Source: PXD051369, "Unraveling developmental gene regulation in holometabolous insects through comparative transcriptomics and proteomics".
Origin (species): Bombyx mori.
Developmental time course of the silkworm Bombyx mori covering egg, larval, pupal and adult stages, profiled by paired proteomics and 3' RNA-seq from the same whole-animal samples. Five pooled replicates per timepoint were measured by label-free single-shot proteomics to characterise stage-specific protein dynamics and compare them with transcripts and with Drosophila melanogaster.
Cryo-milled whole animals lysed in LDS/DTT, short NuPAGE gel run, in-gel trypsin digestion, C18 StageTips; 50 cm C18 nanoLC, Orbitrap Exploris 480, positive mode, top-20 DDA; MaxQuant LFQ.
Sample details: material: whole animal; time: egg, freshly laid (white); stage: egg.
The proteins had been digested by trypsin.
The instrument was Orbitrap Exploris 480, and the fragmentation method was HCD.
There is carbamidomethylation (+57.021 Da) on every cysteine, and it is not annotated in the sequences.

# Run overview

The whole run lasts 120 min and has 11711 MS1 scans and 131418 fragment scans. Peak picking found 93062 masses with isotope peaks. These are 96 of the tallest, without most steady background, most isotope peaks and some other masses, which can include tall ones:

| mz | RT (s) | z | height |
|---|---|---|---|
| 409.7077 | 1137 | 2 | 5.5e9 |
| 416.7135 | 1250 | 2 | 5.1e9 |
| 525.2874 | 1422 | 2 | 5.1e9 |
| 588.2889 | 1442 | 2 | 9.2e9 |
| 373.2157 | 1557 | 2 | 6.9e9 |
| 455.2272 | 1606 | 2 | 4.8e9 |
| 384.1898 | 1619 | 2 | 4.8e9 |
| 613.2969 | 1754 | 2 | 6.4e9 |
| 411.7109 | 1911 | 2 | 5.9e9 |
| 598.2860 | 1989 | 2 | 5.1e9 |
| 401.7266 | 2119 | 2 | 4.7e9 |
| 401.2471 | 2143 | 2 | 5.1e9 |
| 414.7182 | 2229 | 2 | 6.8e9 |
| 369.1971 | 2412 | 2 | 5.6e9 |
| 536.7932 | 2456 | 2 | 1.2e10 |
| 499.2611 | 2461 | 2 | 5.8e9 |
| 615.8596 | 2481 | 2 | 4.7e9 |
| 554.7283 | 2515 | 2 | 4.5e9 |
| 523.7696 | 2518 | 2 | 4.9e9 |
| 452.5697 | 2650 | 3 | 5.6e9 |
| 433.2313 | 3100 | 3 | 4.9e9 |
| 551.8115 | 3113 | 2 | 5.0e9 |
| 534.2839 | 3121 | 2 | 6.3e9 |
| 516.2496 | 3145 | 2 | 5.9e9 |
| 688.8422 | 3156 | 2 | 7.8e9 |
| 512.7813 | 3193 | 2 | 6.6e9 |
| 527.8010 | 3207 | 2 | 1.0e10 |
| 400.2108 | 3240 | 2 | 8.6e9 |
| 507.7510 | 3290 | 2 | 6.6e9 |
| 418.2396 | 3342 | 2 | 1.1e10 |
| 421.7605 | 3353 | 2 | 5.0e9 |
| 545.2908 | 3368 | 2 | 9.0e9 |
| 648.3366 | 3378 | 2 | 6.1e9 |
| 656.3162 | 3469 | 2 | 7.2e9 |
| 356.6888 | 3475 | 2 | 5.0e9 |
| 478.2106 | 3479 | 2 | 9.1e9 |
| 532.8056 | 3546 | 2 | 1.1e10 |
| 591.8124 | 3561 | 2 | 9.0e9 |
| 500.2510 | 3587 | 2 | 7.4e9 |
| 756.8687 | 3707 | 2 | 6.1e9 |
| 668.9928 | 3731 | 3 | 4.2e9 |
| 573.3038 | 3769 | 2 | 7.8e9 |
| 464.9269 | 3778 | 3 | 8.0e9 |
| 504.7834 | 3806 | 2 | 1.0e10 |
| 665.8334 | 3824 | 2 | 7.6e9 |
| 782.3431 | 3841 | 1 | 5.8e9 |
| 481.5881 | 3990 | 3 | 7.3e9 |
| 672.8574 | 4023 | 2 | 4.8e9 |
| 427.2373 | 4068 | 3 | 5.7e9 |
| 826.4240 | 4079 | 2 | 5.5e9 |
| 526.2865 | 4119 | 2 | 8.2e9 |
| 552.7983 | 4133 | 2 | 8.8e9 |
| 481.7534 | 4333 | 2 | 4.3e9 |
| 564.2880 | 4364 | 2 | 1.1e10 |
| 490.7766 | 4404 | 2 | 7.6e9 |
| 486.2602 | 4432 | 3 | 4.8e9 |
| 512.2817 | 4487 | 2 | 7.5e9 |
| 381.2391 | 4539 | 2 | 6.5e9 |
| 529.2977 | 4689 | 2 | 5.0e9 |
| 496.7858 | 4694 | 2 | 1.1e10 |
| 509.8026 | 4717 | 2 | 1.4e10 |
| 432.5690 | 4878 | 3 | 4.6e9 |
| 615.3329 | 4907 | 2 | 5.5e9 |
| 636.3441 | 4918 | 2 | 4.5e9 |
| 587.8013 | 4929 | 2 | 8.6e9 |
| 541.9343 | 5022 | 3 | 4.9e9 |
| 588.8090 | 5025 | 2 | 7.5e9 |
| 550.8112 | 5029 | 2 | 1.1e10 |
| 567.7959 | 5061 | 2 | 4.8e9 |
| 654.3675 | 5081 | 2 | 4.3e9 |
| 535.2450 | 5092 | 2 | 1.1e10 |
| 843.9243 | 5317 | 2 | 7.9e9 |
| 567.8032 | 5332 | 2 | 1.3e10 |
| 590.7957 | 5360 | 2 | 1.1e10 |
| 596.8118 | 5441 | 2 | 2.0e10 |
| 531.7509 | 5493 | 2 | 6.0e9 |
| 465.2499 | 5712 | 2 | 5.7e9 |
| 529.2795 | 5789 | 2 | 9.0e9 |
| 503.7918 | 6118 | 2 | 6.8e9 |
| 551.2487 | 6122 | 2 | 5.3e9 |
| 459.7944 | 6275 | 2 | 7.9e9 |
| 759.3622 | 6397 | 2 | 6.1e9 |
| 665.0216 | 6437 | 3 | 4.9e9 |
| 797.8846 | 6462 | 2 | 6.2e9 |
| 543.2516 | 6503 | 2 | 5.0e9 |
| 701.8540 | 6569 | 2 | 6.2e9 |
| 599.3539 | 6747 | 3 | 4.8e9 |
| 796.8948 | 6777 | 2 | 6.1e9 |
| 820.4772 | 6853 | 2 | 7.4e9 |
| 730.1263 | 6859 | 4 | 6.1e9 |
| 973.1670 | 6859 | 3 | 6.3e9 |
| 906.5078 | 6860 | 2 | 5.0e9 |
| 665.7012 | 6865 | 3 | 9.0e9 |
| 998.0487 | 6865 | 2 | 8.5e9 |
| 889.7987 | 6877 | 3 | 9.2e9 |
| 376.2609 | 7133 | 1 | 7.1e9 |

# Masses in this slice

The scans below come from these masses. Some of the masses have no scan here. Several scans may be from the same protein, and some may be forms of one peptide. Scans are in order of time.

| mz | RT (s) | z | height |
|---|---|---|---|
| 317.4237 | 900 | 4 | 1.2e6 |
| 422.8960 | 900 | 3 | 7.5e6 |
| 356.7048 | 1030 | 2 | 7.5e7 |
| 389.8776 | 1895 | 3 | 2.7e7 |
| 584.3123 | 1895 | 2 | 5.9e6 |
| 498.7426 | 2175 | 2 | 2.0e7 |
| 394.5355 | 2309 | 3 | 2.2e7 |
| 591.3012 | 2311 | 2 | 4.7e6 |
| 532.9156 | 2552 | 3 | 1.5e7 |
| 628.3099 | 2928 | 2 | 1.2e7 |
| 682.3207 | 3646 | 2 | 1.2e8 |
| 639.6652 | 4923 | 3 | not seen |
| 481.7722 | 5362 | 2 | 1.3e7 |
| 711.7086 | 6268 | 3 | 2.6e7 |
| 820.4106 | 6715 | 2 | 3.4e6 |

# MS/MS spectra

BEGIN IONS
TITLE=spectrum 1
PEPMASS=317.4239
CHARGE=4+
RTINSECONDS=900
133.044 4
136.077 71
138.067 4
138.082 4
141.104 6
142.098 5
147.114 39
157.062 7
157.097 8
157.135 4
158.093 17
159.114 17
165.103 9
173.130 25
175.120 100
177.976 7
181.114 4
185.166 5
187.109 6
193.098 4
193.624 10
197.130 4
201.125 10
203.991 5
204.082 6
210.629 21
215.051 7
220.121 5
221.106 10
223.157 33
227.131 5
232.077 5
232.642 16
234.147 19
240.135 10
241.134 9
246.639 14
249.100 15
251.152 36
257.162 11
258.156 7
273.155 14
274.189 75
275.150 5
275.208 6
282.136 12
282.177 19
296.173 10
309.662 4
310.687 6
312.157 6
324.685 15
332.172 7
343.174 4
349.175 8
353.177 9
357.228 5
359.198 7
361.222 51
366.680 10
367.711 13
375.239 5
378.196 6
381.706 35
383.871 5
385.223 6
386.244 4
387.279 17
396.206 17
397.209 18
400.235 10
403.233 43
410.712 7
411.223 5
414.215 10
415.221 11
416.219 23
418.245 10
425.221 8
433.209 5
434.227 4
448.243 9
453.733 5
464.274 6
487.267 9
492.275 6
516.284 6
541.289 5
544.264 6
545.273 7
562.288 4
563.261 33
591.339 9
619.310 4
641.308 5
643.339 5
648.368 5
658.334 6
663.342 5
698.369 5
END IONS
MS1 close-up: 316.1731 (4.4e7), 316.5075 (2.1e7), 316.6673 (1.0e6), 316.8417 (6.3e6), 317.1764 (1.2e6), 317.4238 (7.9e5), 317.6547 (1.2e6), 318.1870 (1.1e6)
Assigned peaks:
* 175.12 = y1 +R
* 274.19 = y2 +V
* 361.22 = y3 +S
* 181.11 = y3++
* 418.25 = y4 +G
* 201.13 = b2 +VT
* 357.23 = b3 +R
* 591.34 = b5 +PH
* 296.17 = b5++
* 648.37 = b6 +G
* 324.69 = b6++
* 381.71 = b7++ +N
* 425.22 = b8++ +S
* 453.73 = b9++ +G
* 158.09 = y1-NH3
* 257.16 = y2-NH3
* 400.24 = y4-H2O
* 487.27 = y5-H2O
* 658.33 = y7-H2O
* 416.22 = b8-H2O++
* 173.13 = a2
* 448.24 = int. RPHG
Ranking:
  VTRPHGNSGSVR - firm
Protein: Large ribosomal subunit protein eL33 (RpL35A, Q5UAQ3)

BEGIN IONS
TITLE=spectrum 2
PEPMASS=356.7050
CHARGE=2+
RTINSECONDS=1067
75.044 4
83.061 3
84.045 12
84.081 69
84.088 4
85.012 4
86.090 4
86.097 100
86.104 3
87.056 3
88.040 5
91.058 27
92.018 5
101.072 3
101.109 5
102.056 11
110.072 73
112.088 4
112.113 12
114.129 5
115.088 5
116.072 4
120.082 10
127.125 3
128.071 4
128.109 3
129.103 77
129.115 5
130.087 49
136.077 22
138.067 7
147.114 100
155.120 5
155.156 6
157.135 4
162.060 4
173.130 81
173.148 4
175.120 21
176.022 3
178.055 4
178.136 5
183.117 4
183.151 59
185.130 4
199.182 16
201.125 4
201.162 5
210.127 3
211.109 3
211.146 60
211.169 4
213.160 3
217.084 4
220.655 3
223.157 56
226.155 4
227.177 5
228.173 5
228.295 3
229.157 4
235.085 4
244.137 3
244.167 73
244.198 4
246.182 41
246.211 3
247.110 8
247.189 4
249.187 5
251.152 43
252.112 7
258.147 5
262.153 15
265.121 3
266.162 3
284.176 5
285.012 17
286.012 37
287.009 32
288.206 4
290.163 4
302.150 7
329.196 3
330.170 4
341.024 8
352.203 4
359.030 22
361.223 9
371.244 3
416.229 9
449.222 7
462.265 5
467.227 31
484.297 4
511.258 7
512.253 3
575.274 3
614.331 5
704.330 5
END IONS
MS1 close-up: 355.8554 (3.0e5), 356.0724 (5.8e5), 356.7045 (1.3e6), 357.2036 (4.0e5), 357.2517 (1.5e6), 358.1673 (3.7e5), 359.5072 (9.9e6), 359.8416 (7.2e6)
Assigned peaks: no assignments
Ranking: no reliable match

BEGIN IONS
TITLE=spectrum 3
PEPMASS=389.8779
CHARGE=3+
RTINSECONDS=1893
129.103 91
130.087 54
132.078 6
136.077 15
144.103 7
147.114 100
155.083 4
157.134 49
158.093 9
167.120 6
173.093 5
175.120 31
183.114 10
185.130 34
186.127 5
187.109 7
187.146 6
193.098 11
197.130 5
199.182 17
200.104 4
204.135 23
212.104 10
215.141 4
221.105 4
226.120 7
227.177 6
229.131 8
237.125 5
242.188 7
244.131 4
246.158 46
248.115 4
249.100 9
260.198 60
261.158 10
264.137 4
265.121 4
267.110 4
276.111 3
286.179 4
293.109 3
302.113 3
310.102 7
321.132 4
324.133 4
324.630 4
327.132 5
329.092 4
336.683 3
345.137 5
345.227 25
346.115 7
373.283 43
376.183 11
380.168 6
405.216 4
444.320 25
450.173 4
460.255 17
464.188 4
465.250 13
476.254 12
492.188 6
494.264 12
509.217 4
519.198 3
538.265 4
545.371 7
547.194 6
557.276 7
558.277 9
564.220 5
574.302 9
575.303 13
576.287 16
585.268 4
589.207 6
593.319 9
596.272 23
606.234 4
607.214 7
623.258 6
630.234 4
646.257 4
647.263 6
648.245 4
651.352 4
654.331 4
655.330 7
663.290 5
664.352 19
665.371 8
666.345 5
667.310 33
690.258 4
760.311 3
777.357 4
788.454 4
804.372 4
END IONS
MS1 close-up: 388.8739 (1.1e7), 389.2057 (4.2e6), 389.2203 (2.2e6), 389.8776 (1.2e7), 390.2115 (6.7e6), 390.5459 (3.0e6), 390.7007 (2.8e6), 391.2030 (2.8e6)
Assigned peaks:
* 147.11 = y1 +K
* 260.20 = y2 +L
* 373.28 = y3 +L
* 187.15 = y3++
* 444.32 = y4 +A
* 545.37 = y5 +T
* 788.45 = y7 +EN
* 380.17 = b3 +NQH
* 509.22 = b4 +E
* 623.26 = b5 +N
* 129.10 = y1-H2O
* 130.09 = y1-NH3
* 242.19 = y2-H2O
* 492.19 = b4-NH3
* 606.23 = b5-NH3
* 286.18 = int. TAL
Ranking:
  NQHENTALLK - firm
Protein: Large ribosomal subunit protein eL33 (RpL35A, Q5UAQ3)
Another precursor seems to contribute: KTYTPNDVAR (3+), giving y1 175.12, y2 246.16, y3 345.23, y4 460.26, b4 494.26, y5 574.30

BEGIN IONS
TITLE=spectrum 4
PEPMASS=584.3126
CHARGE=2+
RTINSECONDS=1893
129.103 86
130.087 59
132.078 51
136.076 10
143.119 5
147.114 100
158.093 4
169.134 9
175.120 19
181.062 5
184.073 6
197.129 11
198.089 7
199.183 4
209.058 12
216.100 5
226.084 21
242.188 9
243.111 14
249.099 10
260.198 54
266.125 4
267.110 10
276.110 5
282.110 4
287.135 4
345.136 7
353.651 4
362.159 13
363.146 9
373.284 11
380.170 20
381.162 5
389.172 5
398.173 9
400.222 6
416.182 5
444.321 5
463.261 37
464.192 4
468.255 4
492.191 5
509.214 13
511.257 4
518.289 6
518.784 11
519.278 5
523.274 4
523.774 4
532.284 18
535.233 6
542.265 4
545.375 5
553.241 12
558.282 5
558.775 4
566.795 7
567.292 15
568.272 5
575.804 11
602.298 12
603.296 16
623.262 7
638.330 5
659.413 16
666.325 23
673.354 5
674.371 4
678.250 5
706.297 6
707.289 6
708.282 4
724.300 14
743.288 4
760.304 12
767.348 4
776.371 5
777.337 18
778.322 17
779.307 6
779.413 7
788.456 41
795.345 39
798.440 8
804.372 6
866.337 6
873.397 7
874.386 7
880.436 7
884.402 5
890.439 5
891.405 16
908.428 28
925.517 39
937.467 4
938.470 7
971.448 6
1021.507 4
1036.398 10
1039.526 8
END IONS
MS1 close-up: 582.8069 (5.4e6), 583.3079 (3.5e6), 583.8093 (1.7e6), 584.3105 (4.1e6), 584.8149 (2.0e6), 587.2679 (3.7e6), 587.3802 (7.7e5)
Same neutral mass as scan 3, in a different charge state and at about the same time. Shared peaks include scan 3's b4, b5, y1, y2, y3, y4, y5 and y7.
Assigned peaks:
* 147.11 = y1 +K
* 260.20 = y2 +L
* 373.28 = y3 +L
* 444.32 = y4 +A
* 545.38 = y5 +T
* 659.41 = y6 +N
* 788.46 = y7 +E
* 925.52 = y8 +H
* 463.26 = y8++
* 243.11 = b2 +NQ
* 380.17 = b3 +H
* 509.21 = b4 +E
* 623.26 = b5 +N
* 724.30 = b6 +T
* 795.35 = b7 +A
* 398.17 = b7++
* 908.43 = b8 +L
* 1021.51 = b9 +L
* 511.26 = b9++
* 129.10 = y1-H2O
* 130.09 = y1-NH3
* 242.19 = y2-H2O
* 518.29 = y9-H2O++
* 226.08 = b2-NH3
* 362.16 = b3-H2O
* 363.15 = b3-NH3
* 492.19 = b4-NH3
* 706.30 = b6-H2O
* 353.65 = b6-H2O++
* 777.34 = b7-H2O
* 778.32 = b7-NH3
* 389.17 = b7-H2O++
* 891.41 = b8-NH3
* 767.35 = a7
* 880.44 = a8
* 575.80 = parent-NH3++
* 198.09 = int. NT-H2O
* 216.10 = int. NT
* 249.10 = int. HE-H2O
* 266.13 = int. QH
* 267.11 = int. HE
* 287.14 = int. NTA
* 400.22 = int. NTAL
* 416.18 = int. ENTA
Ranking:
  NQHENTALLK - firm
Protein: Large ribosomal subunit protein eL33 (RpL35A, Q5UAQ3)

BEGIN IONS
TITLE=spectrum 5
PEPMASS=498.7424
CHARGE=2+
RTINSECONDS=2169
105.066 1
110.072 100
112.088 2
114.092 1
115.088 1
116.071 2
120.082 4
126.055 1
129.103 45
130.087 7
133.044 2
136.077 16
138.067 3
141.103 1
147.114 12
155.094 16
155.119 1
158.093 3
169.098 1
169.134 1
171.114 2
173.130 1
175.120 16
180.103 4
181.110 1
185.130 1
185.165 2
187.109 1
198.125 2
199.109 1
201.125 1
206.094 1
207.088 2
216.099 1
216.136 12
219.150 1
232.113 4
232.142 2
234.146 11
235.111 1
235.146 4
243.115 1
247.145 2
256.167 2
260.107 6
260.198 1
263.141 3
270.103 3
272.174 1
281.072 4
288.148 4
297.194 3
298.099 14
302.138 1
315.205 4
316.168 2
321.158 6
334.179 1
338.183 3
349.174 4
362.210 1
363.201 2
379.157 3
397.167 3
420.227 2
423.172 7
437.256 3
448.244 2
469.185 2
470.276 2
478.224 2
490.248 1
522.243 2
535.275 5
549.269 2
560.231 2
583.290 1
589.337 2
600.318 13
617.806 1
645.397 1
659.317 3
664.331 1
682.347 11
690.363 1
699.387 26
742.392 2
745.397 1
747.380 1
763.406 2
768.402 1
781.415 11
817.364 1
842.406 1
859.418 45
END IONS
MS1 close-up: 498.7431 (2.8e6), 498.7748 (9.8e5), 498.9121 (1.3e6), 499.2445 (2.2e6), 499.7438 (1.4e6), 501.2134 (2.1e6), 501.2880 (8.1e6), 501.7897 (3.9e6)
Assigned peaks:
* 175.12 = y1 +R
* 338.18 = y2 +Y
* 437.26 = y3 +V
* 600.32 = y4 +Y
* 699.39 = y5 +V
* 859.42 = y6 +C
* 298.10 = b2 +HC
* 397.17 = b3 +V
* 560.23 = b4 +Y
* 158.09 = y1-NH3
* 321.16 = y2-NH3
* 420.23 = y3-NH3
* 583.29 = y4-NH3
* 379.16 = b3-H2O
* 270.10 = a2
* 232.11 = int. CV-CO
* 235.15 = int. VY-CO
* 260.11 = int. CV
* 263.14 = int. VY
* 362.21 = int. VYV
* 423.17 = int. CVY
* 522.24 = int. CVYV
* 110.07 = imm H
* 112.09 = imm R-NH3
* 133.04 = imm C(cam)
* 136.08 = imm Y
Ranking:
  HCVYVYR - firm
Protein: Large ribosomal subunit protein eL33 (RpL35A, Q5UAQ3)
Another precursor seems to contribute: SKVFSVDSK (2+), giving y1 147.11, b2 216.14, y2 234.15, b3 315.21, y3 349.17, y4 448.24, y5 535.28, y6 682.35, b7 763.41, y7 781.42

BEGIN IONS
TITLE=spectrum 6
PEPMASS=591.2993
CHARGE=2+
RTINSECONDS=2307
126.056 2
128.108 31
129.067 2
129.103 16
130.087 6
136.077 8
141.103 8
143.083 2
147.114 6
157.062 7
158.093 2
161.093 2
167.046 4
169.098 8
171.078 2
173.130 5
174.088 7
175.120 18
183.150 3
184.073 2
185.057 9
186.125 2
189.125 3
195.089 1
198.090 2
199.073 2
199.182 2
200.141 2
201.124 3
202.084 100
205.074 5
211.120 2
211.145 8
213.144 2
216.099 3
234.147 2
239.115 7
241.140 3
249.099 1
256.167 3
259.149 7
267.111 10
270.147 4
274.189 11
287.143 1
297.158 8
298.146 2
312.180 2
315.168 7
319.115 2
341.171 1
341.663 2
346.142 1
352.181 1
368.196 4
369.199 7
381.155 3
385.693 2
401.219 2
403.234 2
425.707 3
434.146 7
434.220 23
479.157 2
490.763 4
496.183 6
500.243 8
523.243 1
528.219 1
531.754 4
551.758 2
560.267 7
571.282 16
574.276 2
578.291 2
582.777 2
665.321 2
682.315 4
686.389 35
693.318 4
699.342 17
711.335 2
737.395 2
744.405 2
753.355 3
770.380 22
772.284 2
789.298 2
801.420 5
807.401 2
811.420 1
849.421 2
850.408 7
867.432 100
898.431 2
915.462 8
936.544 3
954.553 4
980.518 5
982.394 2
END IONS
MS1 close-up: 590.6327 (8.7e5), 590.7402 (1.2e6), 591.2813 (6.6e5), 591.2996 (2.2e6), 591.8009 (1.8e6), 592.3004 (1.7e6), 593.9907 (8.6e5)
Assigned peaks:
* 175.12 = y1 +R
* 312.18 = y2 +H
* 369.20 = y3 +G
* 500.24 = y4 +M
* 571.28 = y5 +A
* 699.34 = y6 +Q
* 770.38 = y7 +A
* 385.69 = y7++
* 867.43 = y8 +P
* 434.22 = y8++
* 980.52 = y9 +L
* 490.76 = y9++
* 202.08 = b2 +SN
* 315.17 = b3 +L
* 158.09 = y1-NH3
* 682.32 = y6-NH3
* 341.66 = y6-NH3++
* 753.36 = y7-NH3
* 850.41 = y8-NH3
* 425.71 = y8-NH3++
* 184.07 = b2-H2O
* 185.06 = b2-NH3
* 297.16 = b3-H2O
* 174.09 = a2
* 141.10 = int. PA-CO
* 169.10 = int. PA
* 183.15 = int. LP-CO
* 195.09 = int. GH
* 211.15 = int. LP
* 368.20 = int. PAQA
Ranking:
  SNLPAQAMGHR - firm
Protein: Large ribosomal subunit protein eL33 (RpL35A, Q5UAQ3)

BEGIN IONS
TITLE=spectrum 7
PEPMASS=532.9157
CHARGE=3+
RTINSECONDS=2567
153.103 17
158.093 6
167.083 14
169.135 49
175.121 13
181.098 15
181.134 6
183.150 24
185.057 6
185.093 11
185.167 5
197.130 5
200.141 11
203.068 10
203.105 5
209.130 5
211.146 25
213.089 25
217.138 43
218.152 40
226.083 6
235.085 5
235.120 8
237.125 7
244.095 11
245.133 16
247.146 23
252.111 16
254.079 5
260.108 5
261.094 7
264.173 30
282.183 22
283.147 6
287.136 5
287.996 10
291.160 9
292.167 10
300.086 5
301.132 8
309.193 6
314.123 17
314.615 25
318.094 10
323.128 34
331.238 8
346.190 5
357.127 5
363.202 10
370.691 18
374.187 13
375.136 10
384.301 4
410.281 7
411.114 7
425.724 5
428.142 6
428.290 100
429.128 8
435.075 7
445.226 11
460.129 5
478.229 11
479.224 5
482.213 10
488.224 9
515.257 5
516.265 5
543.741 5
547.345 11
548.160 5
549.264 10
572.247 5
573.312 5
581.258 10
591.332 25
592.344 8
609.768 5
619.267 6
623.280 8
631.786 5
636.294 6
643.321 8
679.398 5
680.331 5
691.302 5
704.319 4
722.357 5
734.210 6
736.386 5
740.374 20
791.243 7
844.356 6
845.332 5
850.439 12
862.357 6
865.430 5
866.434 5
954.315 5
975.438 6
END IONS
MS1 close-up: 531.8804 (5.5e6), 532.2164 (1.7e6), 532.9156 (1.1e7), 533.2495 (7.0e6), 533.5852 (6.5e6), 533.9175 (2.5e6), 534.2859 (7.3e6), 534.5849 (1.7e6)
Assigned peaks: no assignments
Ranking: no peptide assigned

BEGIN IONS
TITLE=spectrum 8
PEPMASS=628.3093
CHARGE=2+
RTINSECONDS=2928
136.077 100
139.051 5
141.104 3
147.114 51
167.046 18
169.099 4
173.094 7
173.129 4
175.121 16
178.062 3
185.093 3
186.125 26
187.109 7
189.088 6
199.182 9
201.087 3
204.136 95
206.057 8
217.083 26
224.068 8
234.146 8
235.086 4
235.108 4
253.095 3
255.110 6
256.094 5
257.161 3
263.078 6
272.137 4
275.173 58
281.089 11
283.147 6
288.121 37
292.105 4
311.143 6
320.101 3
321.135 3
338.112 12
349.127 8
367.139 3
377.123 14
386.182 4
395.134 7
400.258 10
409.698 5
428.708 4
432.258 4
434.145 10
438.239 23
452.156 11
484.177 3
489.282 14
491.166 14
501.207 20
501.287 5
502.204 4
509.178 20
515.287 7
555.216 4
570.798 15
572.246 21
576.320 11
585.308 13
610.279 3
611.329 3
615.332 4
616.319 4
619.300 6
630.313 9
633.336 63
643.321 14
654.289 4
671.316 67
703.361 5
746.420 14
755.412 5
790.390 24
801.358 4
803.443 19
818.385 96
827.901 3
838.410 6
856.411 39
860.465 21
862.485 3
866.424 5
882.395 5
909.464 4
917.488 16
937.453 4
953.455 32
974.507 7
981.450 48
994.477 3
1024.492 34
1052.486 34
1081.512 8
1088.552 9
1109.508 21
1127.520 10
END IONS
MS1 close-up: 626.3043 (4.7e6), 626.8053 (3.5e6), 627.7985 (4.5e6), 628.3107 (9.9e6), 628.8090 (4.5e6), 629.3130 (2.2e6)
Assigned peaks:
* 147.11 = y1 +K
* 204.14 = y2 +G
* 275.17 = y3 +A
* 438.24 = y4 +Y
* 585.31 = y5 +F
* 755.41 = y7 +AV
* 570.80 = y10++ +RND
* 272.14 = b2 +DR
* 386.18 = b3 +N
* 501.21 = b4 +D
* 572.25 = b5 +A
* 671.32 = b6 +V
* 818.39 = b7 +F
* 409.70 = b7++
* 981.45 = b8 +Y
* 1052.49 = b9 +A
* 1109.51 = b10 +G
* 186.13 = y2-H2O
* 187.11 = y2-NH3
* 257.16 = y3-H2O
* 255.11 = b2-NH3
* 555.22 = b5-NH3
* 654.29 = b6-NH3
* 801.36 = b7-NH3
* 643.32 = a6
* 790.39 = a7
* 953.46 = a8
* 1024.49 = a9
* 1081.51 = a10
* 619.30 = parent-H2O++
* 235.11 = int. YA
* 283.15 = int. FY-CO
* 311.14 = int. FY
* 136.08 = imm Y
Ranking:
  DRNDAVFYAGK - firm
Protein: Large ribosomal subunit protein eL33 (RpL35A, Q5UAQ3)

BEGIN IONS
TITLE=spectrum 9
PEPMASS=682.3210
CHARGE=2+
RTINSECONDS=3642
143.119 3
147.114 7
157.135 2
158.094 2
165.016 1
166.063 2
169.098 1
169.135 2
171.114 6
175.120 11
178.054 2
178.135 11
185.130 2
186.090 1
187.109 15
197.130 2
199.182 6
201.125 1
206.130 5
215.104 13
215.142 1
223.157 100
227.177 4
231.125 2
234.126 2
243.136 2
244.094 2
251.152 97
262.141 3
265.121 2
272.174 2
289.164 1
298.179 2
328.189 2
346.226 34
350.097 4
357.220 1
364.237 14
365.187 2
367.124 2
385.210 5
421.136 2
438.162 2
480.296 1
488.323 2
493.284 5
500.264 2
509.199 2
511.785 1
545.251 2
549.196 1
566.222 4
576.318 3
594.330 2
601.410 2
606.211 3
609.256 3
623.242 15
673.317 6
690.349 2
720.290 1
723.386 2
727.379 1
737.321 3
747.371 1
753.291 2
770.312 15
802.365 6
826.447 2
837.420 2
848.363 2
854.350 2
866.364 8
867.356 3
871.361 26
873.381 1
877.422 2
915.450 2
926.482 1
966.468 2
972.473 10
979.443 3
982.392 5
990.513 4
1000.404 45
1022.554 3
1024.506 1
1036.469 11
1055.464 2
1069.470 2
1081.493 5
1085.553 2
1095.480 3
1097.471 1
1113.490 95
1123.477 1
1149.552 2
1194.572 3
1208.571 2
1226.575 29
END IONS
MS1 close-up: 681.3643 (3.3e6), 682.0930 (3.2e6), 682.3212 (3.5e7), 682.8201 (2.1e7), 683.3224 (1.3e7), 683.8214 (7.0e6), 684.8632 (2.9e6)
Assigned peaks:
* 147.11 = y1 +K
* 365.19 = y3 +M(ox)A
* 609.26 = y5 +DE
* 737.32 = y6 +Q
* 866.36 = y7 +E
* 979.44 = y8 +I
* 1036.47 = y9 +G
* 1149.55 = y10 +I
* 215.10 = b2 +DV
* 328.19 = b3 +I
* 385.21 = b4 +G
* 201.13 = y2-NH3
* 720.29 = y6-NH3
* 802.37 = y7-CH4SO
* 915.45 = y8-CH4SO
* 972.47 = y9-CH4SO
* 1085.55 = y10-CH4SO
* 187.11 = a2
* 673.32 = parent-H2O++
Ranking:
  DVIGIEQDEM(ox)AK - good
Protein: 6-phosphogluconate dehydrogenase, decarboxylating (733113, Q1HPX8)

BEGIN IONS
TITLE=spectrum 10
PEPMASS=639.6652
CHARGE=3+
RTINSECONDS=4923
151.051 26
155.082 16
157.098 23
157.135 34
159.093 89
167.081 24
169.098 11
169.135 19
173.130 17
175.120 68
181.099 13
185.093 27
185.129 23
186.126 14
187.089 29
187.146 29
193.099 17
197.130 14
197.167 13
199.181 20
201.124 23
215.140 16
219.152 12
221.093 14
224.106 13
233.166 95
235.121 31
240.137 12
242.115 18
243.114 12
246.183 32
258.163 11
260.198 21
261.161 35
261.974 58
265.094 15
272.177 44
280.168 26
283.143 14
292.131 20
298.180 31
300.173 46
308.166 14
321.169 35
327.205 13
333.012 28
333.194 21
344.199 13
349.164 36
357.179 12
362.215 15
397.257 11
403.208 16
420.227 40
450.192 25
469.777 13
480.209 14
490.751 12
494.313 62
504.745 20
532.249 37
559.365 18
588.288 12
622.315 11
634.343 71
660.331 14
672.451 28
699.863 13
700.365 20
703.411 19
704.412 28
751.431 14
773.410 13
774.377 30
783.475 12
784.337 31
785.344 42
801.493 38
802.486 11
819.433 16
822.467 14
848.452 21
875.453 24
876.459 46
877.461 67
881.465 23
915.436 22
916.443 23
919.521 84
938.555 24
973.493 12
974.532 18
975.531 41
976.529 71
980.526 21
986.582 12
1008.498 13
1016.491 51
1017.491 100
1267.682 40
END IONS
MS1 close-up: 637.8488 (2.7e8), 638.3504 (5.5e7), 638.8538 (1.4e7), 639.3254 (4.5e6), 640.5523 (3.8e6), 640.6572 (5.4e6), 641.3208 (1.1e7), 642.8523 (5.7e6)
Assigned peaks:
* 260.20 = y2 +IK
* 397.26 = y3 +H
* 494.31 = y4 +P
* 751.43 = y6 +AW
* 822.47 = y7 +A
* 919.52 = y8 +P
* 1267.68 = y12
* 634.34 = y12++
* 699.86 = y13++ +M
* 848.45 = y16++ +PSL
* 221.09 = b2 +YG
* 193.10 = a2
* 159.09 = imm W
* 700.37 = y13++ 13C
Ranking:
  YGPSLMPGGHPAAWPHIK with an M+1 precursor - firm
Protein: 6-phosphogluconate dehydrogenase, decarboxylating (733113, Q1HPX8)

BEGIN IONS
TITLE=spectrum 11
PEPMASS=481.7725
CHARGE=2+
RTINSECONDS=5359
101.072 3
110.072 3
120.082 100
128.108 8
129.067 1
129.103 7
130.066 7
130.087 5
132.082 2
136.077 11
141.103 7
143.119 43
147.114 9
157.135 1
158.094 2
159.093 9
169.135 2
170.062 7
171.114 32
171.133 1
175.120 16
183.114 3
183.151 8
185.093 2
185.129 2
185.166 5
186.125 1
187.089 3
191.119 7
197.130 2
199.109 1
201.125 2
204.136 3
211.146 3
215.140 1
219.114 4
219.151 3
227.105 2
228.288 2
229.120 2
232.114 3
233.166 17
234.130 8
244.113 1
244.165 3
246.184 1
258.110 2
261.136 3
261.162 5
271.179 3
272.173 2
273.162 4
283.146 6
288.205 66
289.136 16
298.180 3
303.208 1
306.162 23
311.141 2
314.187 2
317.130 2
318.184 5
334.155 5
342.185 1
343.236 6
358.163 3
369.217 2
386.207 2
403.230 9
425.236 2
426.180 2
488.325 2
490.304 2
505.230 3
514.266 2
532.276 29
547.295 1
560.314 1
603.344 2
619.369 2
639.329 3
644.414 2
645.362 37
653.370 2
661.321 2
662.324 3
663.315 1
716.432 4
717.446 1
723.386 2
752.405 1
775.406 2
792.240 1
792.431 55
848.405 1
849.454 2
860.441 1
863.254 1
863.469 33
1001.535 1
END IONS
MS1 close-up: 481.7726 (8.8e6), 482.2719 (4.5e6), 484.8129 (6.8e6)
Assigned peaks:
* 175.12 = y1 +R
* 288.21 = y2 +L
* 403.23 = y3 +D
* 532.28 = y4 +E
* 645.36 = y5 +L
* 792.43 = y6 +F
* 863.47 = y7 +A
* 171.11 = b2 +VA
* 318.18 = b3 +F
* 560.31 = b5 +LE
* 158.09 = y1-NH3
* 271.18 = y2-NH3
* 386.21 = y3-NH3
* 514.27 = y4-H2O
* 775.41 = y6-NH3
* 143.12 = a2
* 191.12 = int. AF-CO
* 201.13 = int. DL-CO
* 219.11 = int. AF
* 229.12 = int. DL
* 233.17 = int. FL-CO
* 261.16 = int. FL
* 358.16 = int. LED
* 505.23 = int. FLED
* 120.08 = imm F
Ranking:
  VAFLEDLR - firm
Protein: 6-phosphogluconate dehydrogenase, decarboxylating (733113, Q1HPX8)

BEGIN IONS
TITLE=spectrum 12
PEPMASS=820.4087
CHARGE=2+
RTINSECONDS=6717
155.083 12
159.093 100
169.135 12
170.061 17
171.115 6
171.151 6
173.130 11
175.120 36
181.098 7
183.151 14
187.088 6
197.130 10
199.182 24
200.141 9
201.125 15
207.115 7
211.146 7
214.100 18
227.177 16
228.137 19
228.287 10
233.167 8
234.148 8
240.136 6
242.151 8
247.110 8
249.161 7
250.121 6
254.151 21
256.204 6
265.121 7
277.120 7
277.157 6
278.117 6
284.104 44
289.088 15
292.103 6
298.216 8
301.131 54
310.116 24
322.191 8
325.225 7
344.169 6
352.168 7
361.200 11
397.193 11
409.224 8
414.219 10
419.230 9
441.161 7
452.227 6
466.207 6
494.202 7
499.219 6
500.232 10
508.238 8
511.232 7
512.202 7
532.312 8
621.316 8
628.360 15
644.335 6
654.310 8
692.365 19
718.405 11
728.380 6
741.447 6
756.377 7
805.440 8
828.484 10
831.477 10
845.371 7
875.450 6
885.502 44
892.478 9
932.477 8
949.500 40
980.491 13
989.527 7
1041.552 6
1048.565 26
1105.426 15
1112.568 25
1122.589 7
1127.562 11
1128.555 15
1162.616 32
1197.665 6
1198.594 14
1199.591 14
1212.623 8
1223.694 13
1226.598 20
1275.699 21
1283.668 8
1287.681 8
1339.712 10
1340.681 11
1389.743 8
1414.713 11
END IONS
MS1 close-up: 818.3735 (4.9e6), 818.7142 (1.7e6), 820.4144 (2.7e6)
Assigned peaks:
* 175.12 = y1 +R
* 361.20 = y2 +W
* 508.24 = y3 +M(ox)
* 621.32 = y4 +L
* 692.37 = y5 +A
* 805.44 = y6 +I
* 892.48 = y7 +S
* 949.50 = y8 +G
* 1112.57 = y9 +Y
* 1226.60 = y10 +N
* 1339.71 = y11 +L
* 301.13 = b2 +WN
* 414.22 = b3 +L
* 344.17 = y2-NH3
* 628.36 = y5-CH4SO
* 741.45 = y6-CH4SO
* 828.48 = y7-CH4SO
* 875.45 = y7-NH3
* 885.50 = y8-CH4SO
* 932.48 = y8-NH3
* 1048.57 = y9-CH4SO
* 1162.62 = y10-CH4SO
* 1275.70 = y11-CH4SO
* 1389.74 = y12-CH4SO
* 284.10 = b2-NH3
* 397.19 = b3-NH3
* 511.23 = b4-NH3
* 298.22 = int. IAL
* 159.09 = imm W
Ranking:
  WNLNYGSIALM(ox)WR - firm
Protein: 6-phosphogluconate dehydrogenase, decarboxylating (733113, Q1HPX8)

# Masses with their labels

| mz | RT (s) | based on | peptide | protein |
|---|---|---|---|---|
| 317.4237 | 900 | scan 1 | VTRPHGNSGSVR | RpL35A |
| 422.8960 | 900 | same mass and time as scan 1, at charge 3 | VTRPHGNSGSVR | RpL35A |
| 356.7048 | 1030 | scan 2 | unassigned | - |
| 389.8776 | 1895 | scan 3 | NQHENTALLK | RpL35A |
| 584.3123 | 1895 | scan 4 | NQHENTALLK | RpL35A |
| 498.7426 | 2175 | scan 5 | HCVYVYR | RpL35A |
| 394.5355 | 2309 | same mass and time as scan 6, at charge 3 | SNLPAQAMGHR | RpL35A |
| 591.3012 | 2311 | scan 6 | SNLPAQAMGHR | RpL35A |
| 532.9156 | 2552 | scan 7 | unassigned | - |
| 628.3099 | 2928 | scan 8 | DRNDAVFYAGK | RpL35A |
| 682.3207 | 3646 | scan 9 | DVIGIEQDEM(ox)AK | 6-phosphogluconate dehydrogenase, decarboxylating (Q1HPX8) |
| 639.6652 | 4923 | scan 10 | YGPSLMPGGHPAAWPHIK with an M+1 precursor | 6-phosphogluconate dehydrogenase, decarboxylating (Q1HPX8) |
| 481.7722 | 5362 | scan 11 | VAFLEDLR | 6-phosphogluconate dehydrogenase, decarboxylating (Q1HPX8) |
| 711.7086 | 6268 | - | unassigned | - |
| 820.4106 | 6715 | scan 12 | WNLNYGSIALM(ox)WR | 6-phosphogluconate dehydrogenase, decarboxylating (Q1HPX8) |

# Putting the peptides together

- Scans 1, 3, 4, 5, 6 and 8: 5 peptides of Large ribosomal subunit protein eL33 (RpL35A, Q5UAQ3). These scans cover residues 65-74, 80-97, 122-133 and 138-148 of its 158 residues.
- Scans 9, 10, 11 and 12: 4 peptides of 6-phosphogluconate dehydrogenase, decarboxylating (733113, Q1HPX8). These scans cover residues 139-156, 208-219, 317-324 and 351-363 of its 483 residues.